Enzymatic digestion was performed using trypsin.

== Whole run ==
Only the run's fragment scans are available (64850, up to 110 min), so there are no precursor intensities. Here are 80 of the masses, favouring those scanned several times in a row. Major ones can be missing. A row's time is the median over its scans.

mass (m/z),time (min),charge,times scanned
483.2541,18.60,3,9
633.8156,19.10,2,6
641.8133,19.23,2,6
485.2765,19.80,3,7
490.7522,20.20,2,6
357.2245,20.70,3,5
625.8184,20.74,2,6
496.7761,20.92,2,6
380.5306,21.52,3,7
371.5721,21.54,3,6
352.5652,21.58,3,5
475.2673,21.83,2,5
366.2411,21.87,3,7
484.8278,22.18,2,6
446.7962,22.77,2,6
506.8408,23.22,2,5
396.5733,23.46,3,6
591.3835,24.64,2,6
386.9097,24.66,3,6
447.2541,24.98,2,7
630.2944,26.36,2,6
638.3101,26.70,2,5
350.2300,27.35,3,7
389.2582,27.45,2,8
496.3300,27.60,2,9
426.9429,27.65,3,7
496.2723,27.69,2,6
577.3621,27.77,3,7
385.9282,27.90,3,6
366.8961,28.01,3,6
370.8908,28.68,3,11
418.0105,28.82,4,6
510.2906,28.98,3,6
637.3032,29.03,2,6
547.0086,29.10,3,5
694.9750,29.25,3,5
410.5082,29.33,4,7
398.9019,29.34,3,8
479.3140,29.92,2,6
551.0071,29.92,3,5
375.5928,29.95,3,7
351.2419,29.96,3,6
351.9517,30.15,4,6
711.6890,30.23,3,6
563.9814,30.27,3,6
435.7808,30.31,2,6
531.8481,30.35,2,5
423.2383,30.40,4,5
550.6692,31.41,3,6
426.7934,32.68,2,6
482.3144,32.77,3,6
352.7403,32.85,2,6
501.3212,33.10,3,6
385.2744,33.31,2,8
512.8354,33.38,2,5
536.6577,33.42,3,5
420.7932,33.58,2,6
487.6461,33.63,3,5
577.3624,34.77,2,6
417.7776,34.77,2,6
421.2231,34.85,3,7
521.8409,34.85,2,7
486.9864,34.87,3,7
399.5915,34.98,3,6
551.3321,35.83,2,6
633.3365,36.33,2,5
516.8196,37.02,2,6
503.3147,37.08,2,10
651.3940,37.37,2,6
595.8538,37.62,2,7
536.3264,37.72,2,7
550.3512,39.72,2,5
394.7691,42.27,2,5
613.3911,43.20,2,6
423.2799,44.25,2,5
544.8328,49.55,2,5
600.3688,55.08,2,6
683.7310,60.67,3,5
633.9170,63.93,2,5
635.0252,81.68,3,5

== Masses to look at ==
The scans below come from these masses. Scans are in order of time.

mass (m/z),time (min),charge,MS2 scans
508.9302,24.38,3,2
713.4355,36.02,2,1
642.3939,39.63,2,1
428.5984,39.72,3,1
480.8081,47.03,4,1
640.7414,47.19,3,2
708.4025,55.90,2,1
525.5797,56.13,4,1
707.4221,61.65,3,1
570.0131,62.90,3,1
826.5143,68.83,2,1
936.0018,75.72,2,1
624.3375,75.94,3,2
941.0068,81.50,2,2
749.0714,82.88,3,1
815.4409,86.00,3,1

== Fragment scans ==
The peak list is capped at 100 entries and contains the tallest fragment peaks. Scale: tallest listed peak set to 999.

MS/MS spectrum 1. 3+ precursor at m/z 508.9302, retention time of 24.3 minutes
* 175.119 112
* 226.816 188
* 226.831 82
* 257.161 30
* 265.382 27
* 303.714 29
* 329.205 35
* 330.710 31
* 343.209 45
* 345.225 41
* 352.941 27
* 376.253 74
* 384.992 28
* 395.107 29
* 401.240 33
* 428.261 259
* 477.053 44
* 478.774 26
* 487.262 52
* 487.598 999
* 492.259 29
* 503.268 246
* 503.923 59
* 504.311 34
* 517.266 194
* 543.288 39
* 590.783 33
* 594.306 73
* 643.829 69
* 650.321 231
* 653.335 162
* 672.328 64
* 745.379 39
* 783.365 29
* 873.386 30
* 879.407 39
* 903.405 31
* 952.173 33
Leading candidate: (tmtpro)-AQREEDM(ox)AVR
Estimated probability: 0.99
Competing matches: -
Assigned peaks:
487.598 prec-CH4SO^3+
428.261 y4-CH4SO
517.266 b6^2+
175.119 y1
376.253 b1
672.328 y6-CH4SO
345.225 y3
543.288 y5-CH4SO
504.311 b2
590.783 b7^2+
330.710 b3^2+
257.161 y2-NH3
492.259 y4

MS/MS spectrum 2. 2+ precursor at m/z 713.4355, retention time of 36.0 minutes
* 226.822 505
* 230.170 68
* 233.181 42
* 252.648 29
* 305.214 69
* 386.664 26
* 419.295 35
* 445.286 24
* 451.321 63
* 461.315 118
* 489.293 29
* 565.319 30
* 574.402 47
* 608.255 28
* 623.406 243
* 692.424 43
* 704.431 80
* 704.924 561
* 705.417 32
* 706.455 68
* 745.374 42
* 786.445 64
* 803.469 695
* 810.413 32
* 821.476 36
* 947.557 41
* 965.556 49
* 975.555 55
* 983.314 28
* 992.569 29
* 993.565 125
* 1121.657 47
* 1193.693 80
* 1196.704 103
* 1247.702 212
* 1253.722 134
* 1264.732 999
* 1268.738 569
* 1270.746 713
Leading candidate: (tmtpro)-RLGGDTAK(tmtpro)
Estimated probability: 0.90
Competing matches: -
Assigned peaks:
803.469 b5
704.924 prec-NH3^2+
623.406 y3
461.315 b1
704.431 prec-H2O^2+
305.214 tag ion
786.445 b5-NH3
451.321 y1
975.555 b7
965.556 y7
574.402 b2
947.557 y7-H2O

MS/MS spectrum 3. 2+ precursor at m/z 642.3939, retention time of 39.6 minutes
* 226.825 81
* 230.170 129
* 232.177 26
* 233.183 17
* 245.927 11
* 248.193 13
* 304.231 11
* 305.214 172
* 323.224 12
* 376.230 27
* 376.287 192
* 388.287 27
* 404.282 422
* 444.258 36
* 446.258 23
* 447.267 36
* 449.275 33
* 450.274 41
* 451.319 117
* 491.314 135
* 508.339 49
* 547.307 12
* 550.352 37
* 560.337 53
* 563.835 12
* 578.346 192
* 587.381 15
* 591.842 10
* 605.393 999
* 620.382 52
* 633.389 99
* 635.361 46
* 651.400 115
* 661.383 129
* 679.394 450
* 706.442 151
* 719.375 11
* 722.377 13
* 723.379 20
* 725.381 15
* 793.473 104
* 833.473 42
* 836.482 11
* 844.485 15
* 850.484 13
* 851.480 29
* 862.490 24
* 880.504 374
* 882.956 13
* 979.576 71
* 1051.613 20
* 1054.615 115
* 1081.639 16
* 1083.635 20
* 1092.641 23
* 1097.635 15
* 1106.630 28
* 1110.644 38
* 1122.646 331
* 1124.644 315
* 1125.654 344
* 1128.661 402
Leading candidate: (tmtpro)-VSSTPGK(tmtpro)
Estimated probability: 0.99
Competing matches: -
Assigned peaks:
605.393 y3
679.394 b4
404.282 b1
880.504 y6
376.287 a1
578.346 b3
305.214 tag ion
706.442 y4
491.314 b2
661.383 b4-H2O
451.319 y1
651.400 a4
793.473 y5
633.389 prec-H2O^2+
560.337 b3-H2O
508.339 y2
833.473 b6
550.352 a3
862.490 y6-H2O
587.381 y3-H2O

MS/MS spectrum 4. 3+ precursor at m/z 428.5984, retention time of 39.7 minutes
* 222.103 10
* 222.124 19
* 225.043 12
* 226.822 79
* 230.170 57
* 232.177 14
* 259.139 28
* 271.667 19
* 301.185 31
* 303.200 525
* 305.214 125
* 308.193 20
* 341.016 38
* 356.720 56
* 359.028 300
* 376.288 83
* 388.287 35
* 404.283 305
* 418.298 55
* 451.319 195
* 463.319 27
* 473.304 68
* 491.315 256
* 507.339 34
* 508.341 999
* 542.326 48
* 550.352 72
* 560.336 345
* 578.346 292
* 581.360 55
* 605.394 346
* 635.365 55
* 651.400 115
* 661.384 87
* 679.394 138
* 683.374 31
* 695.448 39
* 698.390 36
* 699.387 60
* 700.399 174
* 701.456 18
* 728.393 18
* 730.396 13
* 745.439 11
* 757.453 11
The same neutral mass as scan 3, at another charge and at about the same time. Shared peaks include that scan's b1, b2, b3, b4, y1, y2 and y3.
Leading candidate: (tmtpro)-VSSTPGK(tmtpro)
Estimated probability: 0.99
Competing matches: -
Assigned peaks:
508.341 y2
303.200 y3^2+
605.394 y3
560.336 b3-H2O
404.283 b1
578.346 b3
491.315 b2
451.319 y1
679.394 b4
305.214 tag ion
651.400 a4
661.384 b4-H2O
376.288 a1
550.352 a3
473.304 b2-H2O
463.319 a2

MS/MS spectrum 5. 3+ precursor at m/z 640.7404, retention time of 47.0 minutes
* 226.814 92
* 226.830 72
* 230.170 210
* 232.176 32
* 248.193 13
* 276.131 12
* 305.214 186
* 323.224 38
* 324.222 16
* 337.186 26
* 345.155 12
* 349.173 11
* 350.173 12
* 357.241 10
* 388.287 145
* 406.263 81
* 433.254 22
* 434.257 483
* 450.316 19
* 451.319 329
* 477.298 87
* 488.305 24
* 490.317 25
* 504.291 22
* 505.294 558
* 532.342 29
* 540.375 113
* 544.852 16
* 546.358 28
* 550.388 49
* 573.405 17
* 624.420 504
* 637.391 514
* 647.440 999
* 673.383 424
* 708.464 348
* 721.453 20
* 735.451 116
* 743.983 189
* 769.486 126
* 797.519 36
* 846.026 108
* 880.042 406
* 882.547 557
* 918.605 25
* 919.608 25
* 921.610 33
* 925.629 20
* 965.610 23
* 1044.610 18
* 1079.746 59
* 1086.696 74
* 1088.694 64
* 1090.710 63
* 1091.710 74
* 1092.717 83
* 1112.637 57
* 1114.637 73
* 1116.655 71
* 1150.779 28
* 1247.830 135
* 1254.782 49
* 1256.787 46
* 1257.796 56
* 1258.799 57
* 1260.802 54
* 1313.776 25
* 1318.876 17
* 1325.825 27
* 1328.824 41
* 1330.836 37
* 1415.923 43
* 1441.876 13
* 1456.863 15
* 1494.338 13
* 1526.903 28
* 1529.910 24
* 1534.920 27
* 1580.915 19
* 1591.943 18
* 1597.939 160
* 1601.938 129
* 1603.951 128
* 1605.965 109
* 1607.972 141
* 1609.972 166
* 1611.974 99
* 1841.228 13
Leading candidate: (tmtpro)-EAPAPAK(tmtpro)PVK(tmtpro)
Estimated probability: 0.99
Competing matches: -
Assigned peaks:
647.440 y3
505.294 b2
637.391 b7^2+
624.420 y6^2+
434.257 b1
673.383 b4
708.464 y8^2+
451.319 y1
743.983 y9^2+
305.214 tag ion
1247.830 y6
769.486 internal PAPAK(tmtpro)
735.451 b9^2+
540.375 y4^2+
477.298 a2
406.263 a1
1079.746 y4
550.388 y2
1415.923 y8
797.519 internal PAK(tmtpro)PV
1150.779 y5
337.186 internal APAP
1318.876 y7
324.222 y3^2+

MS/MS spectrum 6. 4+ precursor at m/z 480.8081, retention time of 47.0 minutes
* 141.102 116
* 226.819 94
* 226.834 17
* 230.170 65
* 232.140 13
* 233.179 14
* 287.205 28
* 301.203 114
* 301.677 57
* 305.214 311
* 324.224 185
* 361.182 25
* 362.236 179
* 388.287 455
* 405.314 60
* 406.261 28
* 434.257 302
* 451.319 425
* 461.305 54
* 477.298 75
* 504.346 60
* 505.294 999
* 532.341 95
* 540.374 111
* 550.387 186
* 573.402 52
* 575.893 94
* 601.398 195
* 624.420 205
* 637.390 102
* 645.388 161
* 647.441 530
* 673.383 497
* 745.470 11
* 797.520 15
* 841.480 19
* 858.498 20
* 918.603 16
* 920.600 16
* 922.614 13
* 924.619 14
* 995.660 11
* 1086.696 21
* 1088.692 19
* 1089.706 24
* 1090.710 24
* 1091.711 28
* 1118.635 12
Same neutral mass as scan 5, in a different charge state and at about the same time. Shared peaks include scan 5's b4, b7^2+, y1, y2, y3, y3^2+, y4^2+ and y6^2+.
Leading candidate: (tmtpro)-EAPAPAK(tmtpro)PVK(tmtpro)
Estimated probability: 0.99
Competing matches: -
Assigned peaks:
505.294 b2
647.441 y3
673.383 b4
451.319 y1
305.214 tag ion
434.257 b1
624.420 y6^2+
601.398 internal PAK(tmtpro)
550.387 y2
324.224 y3^2+
645.388 a4
540.374 y4^2+
637.390 b7^2+
575.893 y5^2+
477.298 a2
504.346 internal AK(tmtpro)
406.261 a1
841.480 b6
797.520 internal PAK(tmtpro)PV

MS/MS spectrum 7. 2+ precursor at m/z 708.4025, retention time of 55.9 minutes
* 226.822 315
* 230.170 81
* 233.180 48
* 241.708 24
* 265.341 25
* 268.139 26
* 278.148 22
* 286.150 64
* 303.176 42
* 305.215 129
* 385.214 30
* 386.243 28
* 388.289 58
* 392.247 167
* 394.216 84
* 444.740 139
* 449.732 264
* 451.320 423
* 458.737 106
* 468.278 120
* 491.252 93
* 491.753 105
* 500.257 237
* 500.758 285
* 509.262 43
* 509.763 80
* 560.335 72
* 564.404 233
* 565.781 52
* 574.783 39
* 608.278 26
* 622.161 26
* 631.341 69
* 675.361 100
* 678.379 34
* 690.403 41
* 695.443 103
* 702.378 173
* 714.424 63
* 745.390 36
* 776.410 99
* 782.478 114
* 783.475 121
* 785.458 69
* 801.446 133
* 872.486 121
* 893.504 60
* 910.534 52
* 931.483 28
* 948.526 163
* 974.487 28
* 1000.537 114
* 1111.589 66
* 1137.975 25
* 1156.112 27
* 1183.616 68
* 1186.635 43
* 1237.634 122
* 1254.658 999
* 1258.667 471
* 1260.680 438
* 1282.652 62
Leading candidate: (tmtpro)-YYAVAQIQR
Estimated probability: 0.99
Competing matches: -
Assigned peaks:
702.378 b3
948.526 y8
801.446 b4
305.215 tag ion
872.486 b5
468.278 b1
1000.537 b6
785.458 y7
631.341 b2
286.150 y2-NH3
714.424 y6
303.176 y2

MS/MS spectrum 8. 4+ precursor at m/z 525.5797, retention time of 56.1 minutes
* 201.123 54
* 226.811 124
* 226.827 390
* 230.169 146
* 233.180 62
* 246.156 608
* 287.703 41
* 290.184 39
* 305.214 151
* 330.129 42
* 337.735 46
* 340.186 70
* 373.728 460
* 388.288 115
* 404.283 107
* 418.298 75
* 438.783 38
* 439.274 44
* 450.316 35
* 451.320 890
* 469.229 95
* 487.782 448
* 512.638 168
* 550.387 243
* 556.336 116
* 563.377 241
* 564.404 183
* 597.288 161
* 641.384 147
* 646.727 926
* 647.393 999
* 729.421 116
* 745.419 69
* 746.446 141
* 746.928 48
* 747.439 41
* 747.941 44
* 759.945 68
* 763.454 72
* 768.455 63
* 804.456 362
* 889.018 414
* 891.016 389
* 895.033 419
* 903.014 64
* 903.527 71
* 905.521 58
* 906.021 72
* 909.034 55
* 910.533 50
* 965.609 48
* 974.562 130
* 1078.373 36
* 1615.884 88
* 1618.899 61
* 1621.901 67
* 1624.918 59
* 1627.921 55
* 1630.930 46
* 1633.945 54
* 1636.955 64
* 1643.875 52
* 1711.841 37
Leading candidate: (tmtpro)-LRGDLDK(tmtpro)EIK(tmtpro)
Estimated probability: 0.99
Competing matches: -
Assigned peaks:
451.320 y1
373.728 b4^2+
487.782 b6^2+
563.377 y4^2+
564.404 y2
512.638 b8^3+
305.214 tag ion
746.446 b4
974.562 b6
729.421 b4-NH3
418.298 b1
763.454 y8^2+
759.945 b8-NH3^2+
768.455 b8^2+
287.703 b2^2+

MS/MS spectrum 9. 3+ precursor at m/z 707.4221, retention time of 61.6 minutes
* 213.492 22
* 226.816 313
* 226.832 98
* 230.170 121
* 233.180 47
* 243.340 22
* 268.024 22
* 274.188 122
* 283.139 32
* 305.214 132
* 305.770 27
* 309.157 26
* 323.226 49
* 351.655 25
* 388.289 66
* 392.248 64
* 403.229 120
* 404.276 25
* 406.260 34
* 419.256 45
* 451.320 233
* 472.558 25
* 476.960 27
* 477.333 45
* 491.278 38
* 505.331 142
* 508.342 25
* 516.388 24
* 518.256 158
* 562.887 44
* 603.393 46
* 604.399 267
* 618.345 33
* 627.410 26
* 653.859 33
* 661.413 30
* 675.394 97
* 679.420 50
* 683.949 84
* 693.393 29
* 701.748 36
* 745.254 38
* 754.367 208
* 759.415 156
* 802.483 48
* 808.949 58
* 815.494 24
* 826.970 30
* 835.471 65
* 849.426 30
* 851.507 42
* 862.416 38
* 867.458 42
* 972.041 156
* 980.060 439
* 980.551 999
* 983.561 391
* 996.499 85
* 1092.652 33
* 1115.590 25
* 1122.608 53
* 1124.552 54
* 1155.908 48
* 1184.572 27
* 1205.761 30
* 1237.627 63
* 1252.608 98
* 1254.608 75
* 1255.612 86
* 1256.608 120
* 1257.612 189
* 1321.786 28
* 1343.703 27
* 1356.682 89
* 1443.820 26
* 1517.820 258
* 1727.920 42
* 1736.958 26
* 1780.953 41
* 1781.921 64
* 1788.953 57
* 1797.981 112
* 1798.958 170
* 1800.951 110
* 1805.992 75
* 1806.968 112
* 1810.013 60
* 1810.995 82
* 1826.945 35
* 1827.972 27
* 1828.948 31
Leading candidate: (tmtpro)-NGYDLEQLK(tmtpro)K(tmtpro)
Estimated probability: 0.90
Competing matches: -
Assigned peaks:
451.320 y1
754.367 b4
305.214 tag ion
996.499 b6
683.949 y6^2+
835.471 b9^2+
1237.627 b8
1124.552 b7
419.256 b1
562.887 y4^2+
867.458 b5
851.507 y9^2+
701.748 prec-NH3^3+
826.970 b9-NH3^2+
627.410 y5^2+

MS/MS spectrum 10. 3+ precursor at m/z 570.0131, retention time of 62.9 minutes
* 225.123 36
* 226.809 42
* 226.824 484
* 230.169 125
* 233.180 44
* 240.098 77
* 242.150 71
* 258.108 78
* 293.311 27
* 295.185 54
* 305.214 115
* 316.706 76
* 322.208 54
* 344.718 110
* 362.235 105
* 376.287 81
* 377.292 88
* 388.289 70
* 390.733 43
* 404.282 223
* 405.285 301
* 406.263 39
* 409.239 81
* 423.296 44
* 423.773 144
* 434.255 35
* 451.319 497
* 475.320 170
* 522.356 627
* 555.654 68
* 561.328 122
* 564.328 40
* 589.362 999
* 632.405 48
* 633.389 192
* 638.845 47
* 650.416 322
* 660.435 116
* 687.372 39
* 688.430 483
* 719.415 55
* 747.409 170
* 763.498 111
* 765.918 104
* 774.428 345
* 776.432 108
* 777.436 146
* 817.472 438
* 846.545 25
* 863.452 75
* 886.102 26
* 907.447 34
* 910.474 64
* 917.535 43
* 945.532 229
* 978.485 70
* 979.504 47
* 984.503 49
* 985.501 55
Leading candidate: (tmtpro)-GLNVEQLQAK(tmtpro)
Estimated probability: 0.99
Competing matches: -
Assigned peaks:
589.362 b3
522.356 y2
451.319 y1
688.430 b4
817.472 b5
650.416 y3
945.532 b6
633.389 y3-NH3
475.320 b2
660.435 a4
305.214 tag ion
763.498 y4
362.235 b1
258.108 internal EQ
240.098 internal EQ-H2O
242.150 internal QL
632.405 y3-H2O
917.535 a6

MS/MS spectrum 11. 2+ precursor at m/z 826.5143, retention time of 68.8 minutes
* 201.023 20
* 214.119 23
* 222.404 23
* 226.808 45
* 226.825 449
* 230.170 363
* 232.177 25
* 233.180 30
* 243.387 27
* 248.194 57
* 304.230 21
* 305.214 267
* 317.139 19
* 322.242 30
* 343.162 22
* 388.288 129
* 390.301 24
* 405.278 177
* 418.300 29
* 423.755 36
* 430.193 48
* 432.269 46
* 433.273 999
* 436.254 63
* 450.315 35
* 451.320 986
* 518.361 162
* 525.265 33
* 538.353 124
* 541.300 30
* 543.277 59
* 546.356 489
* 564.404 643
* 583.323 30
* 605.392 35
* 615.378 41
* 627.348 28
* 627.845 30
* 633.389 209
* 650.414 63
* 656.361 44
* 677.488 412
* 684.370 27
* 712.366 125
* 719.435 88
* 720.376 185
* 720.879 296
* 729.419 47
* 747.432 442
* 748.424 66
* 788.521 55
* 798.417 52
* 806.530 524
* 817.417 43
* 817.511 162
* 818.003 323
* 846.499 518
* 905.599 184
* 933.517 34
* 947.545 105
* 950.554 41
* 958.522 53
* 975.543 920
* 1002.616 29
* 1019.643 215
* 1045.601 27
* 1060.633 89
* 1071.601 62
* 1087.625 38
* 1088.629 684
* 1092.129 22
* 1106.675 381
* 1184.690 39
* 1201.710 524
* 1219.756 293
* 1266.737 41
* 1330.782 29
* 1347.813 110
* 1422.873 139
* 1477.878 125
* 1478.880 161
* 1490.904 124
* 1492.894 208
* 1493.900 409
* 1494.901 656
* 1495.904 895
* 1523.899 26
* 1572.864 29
Leading candidate: (tmtpro)-QISNVEILK(tmtpro)
Estimated probability: 0.99
Competing matches: -
Assigned peaks:
433.273 b1
451.320 y1
975.543 b6
1088.629 b7
564.404 y2
1201.710 b8
806.530 y4
846.499 b5
546.356 b2
747.432 b4
677.488 y3
1106.675 y7
818.003 prec-NH3^2+
1219.756 y8
305.214 tag ion
1019.643 y6
633.389 b3
905.599 y5
405.278 a1
518.361 a2
817.511 prec-H2O^2+
947.545 a6
1060.633 a7
719.435 a4
1071.601 b7-NH3
788.521 y4-H2O
958.522 b6-NH3
430.193 internal SNVE
729.419 b4-H2O
615.378 b3-H2O
1184.690 b8-NH3
605.392 a3
1002.616 y6-NH3
214.119 internal NV
343.162 internal NVE

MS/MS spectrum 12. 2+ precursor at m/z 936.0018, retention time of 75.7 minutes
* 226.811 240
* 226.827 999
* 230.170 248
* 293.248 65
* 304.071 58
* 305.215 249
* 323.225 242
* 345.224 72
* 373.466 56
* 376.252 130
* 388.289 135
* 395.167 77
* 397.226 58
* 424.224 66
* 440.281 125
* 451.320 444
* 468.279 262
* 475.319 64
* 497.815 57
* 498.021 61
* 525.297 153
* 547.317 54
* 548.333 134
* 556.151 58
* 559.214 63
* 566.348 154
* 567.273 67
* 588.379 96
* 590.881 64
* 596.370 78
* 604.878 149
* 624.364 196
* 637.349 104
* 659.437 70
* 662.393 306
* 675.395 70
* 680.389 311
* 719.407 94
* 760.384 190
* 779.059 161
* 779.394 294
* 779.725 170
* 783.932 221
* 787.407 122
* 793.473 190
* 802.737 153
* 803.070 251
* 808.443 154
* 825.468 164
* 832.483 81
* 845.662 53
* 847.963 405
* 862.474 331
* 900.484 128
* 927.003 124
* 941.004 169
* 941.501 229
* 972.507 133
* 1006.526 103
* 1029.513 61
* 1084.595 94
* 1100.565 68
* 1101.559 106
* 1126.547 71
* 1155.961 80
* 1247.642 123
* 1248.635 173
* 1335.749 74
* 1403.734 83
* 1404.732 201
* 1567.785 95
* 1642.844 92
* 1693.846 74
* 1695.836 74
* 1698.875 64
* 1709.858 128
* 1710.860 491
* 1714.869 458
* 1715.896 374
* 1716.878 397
Leading candidate: (tmtpro)-YGVFAEIGAGQEVAR
Estimated probability: 0.90
Competing matches: -
Assigned peaks:
468.279 b1
305.215 tag ion
624.364 b3
1248.635 y12 M+1
525.297 b2
900.484 y9
440.281 a1
927.003 prec-H2O^2+
1247.642 y12
787.407 y8
1084.595 b7
1403.734 y14
596.370 a3
345.224 y3
1100.565 y11
1029.513 y10

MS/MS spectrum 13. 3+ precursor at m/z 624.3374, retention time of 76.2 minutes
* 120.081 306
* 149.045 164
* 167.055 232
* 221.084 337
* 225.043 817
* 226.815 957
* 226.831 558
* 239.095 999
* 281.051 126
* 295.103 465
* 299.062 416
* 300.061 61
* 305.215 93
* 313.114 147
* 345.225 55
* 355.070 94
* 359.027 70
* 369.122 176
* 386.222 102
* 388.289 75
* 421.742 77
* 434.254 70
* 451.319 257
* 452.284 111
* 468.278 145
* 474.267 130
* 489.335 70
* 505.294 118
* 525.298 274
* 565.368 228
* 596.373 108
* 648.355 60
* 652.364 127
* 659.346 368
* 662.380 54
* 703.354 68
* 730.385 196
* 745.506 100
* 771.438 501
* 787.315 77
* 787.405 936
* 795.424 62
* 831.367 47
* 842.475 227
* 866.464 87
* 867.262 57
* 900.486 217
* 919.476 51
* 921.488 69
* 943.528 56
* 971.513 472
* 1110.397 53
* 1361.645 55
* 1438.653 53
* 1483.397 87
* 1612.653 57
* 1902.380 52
Same neutral mass as scan 12, at another charge and at about the same time. Recurring here: scan 12's b1, b2, y3, y8 and y9.
Leading candidate: (tmtpro)-YGVFAEIGAGQEVAR
Estimated probability: 0.99
Competing matches: -
Assigned peaks:
787.405 y8
771.438 b4
971.513 b6
659.346 y6
120.081 F immonium
525.298 b2
842.475 b5
900.486 y9
730.385 y7
468.278 b1
474.267 y4
596.373 a3
305.215 tag ion
345.225 y3

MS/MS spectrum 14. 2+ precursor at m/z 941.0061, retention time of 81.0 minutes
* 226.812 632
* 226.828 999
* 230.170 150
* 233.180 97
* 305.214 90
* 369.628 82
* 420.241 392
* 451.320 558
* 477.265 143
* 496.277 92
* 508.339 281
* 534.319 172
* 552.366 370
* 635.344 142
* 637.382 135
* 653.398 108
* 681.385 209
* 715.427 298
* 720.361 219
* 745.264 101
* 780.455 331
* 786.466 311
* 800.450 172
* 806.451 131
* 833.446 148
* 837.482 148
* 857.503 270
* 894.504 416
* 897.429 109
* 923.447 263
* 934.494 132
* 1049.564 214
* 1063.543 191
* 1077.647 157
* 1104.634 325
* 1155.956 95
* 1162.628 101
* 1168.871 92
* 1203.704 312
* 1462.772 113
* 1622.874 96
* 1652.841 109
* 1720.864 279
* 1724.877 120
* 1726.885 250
Leading candidate: (tmtpro)-DGWGITFYEGK(tmtpro)
Estimated probability: 0.99
Competing matches: -
Assigned peaks:
451.320 y1
420.241 b1
508.339 y2
720.361 b4
1063.543 b7-H2O
800.450 y4
833.446 b5
477.265 b2
635.344 a3
637.382 y3
934.494 b6
305.214 tag ion

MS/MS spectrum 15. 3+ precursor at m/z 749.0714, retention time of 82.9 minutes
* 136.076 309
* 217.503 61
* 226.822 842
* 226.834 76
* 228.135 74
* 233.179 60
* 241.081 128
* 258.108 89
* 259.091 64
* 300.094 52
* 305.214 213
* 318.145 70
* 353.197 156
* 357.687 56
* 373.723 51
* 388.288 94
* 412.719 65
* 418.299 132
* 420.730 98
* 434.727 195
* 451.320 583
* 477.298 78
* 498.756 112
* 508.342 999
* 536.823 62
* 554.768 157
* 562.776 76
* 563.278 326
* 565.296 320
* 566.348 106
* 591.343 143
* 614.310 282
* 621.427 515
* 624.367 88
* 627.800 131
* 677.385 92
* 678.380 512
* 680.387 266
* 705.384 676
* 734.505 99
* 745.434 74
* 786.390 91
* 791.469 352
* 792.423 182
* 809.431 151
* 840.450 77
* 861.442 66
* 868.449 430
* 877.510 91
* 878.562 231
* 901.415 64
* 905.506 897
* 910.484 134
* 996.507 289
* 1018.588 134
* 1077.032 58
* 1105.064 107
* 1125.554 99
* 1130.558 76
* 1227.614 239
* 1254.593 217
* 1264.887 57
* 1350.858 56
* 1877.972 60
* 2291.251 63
Leading candidate: (tmtpro)-MEILNIPGYTENDK(tmtpro)
Estimated probability: 0.99
Competing matches: -
Assigned peaks:
905.506 b5
451.320 y1
678.380 b3
791.469 b4
565.296 b2
136.076 Y immonium
614.310 y8^2+
680.387 y3
1227.614 y8
305.214 tag ion
809.431 y4
910.484 y5
1018.588 b6
566.348 y2
877.510 a5
1130.558 y7
318.145 internal PGY

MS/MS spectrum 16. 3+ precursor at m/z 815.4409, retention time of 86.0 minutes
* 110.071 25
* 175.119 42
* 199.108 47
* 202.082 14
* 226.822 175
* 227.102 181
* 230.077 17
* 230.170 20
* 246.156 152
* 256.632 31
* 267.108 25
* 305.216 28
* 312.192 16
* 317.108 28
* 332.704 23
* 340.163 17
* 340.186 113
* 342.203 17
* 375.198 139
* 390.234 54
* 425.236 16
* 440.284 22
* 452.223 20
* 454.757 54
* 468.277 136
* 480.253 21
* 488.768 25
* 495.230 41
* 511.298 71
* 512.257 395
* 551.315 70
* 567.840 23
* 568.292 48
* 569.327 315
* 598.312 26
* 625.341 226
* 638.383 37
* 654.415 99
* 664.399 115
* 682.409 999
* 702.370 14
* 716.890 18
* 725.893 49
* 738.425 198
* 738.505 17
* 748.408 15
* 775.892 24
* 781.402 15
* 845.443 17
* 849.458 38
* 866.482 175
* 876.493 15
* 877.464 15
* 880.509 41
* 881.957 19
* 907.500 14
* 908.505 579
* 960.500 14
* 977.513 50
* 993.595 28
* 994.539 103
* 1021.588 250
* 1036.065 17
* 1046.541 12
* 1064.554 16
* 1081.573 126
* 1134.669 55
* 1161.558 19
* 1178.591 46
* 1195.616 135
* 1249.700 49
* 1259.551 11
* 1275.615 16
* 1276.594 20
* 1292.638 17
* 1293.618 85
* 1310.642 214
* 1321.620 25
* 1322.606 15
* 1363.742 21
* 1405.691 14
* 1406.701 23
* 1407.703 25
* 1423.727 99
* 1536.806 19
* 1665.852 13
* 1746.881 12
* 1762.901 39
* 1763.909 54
Leading candidate: (tmtpro)-YTLPELLDNSQQLIHEAR
Estimated probability: 0.99
Competing matches: -
Assigned peaks:
682.409 b3
908.505 b5
512.257 y4
569.327 b2
1021.588 b6
625.341 y5
1310.642 y11
738.425 y6
227.102 internal PE
866.482 y7
246.156 y2
375.198 y3
468.277 b1
1195.616 y10
1081.573 y9
664.399 b3-H2O
340.186 internal LPE
994.539 y8
1423.727 y12
654.415 a3
1293.618 y11-NH3
551.315 b2-H2O
1134.669 b7
1763.909 y15 M+1
977.513 y8-NH3
1249.700 b8
199.108 internal PE-CO
1178.591 y10-NH3
175.119 y1
880.509 a5
495.230 y4-NH3
1762.901 y15
849.458 y7-NH3
256.632 y4^2+
993.595 a6
305.216 tag ion
317.108 internal DNS
598.312 y10^2+
110.071 H immonium
488.768 y8-H2O^2+
1407.703 y12-NH3 M+1
267.108 internal HE
1406.701 y12-NH3
440.284 a1
1363.742 b9
1536.806 y13
881.957 y15^2+
230.077 internal DN
1292.638 y11-H2O
342.203 internal LLD
312.192 internal TLP
425.236 y7-NH3^2+
1064.554 y9-NH3
202.082 internal NS
1665.852 y14

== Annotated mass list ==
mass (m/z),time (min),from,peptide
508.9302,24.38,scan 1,(tmtpro)-AQREEDM(ox)AVR
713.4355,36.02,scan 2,(tmtpro)-RLGGDTAK(tmtpro)
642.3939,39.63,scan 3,(tmtpro)-VSSTPGK(tmtpro)
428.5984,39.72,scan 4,(tmtpro)-VSSTPGK(tmtpro)
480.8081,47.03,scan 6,(tmtpro)-EAPAPAK(tmtpro)PVK(tmtpro)
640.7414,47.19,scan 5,(tmtpro)-EAPAPAK(tmtpro)PVK(tmtpro)
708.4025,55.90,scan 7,(tmtpro)-YYAVAQIQR
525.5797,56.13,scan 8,(tmtpro)-LRGDLDK(tmtpro)EIK(tmtpro)
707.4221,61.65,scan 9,(tmtpro)-NGYDLEQLK(tmtpro)K(tmtpro)
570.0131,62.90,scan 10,(tmtpro)-GLNVEQLQAK(tmtpro)
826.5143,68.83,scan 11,(tmtpro)-QISNVEILK(tmtpro)
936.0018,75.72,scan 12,(tmtpro)-YGVFAEIGAGQEVAR
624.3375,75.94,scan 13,(tmtpro)-YGVFAEIGAGQEVAR
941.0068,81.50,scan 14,(tmtpro)-DGWGITFYEGK(tmtpro)
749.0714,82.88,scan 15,(tmtpro)-MEILNIPGYTENDK(tmtpro)
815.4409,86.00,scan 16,(tmtpro)-YTLPELLDNSQQLIHEAR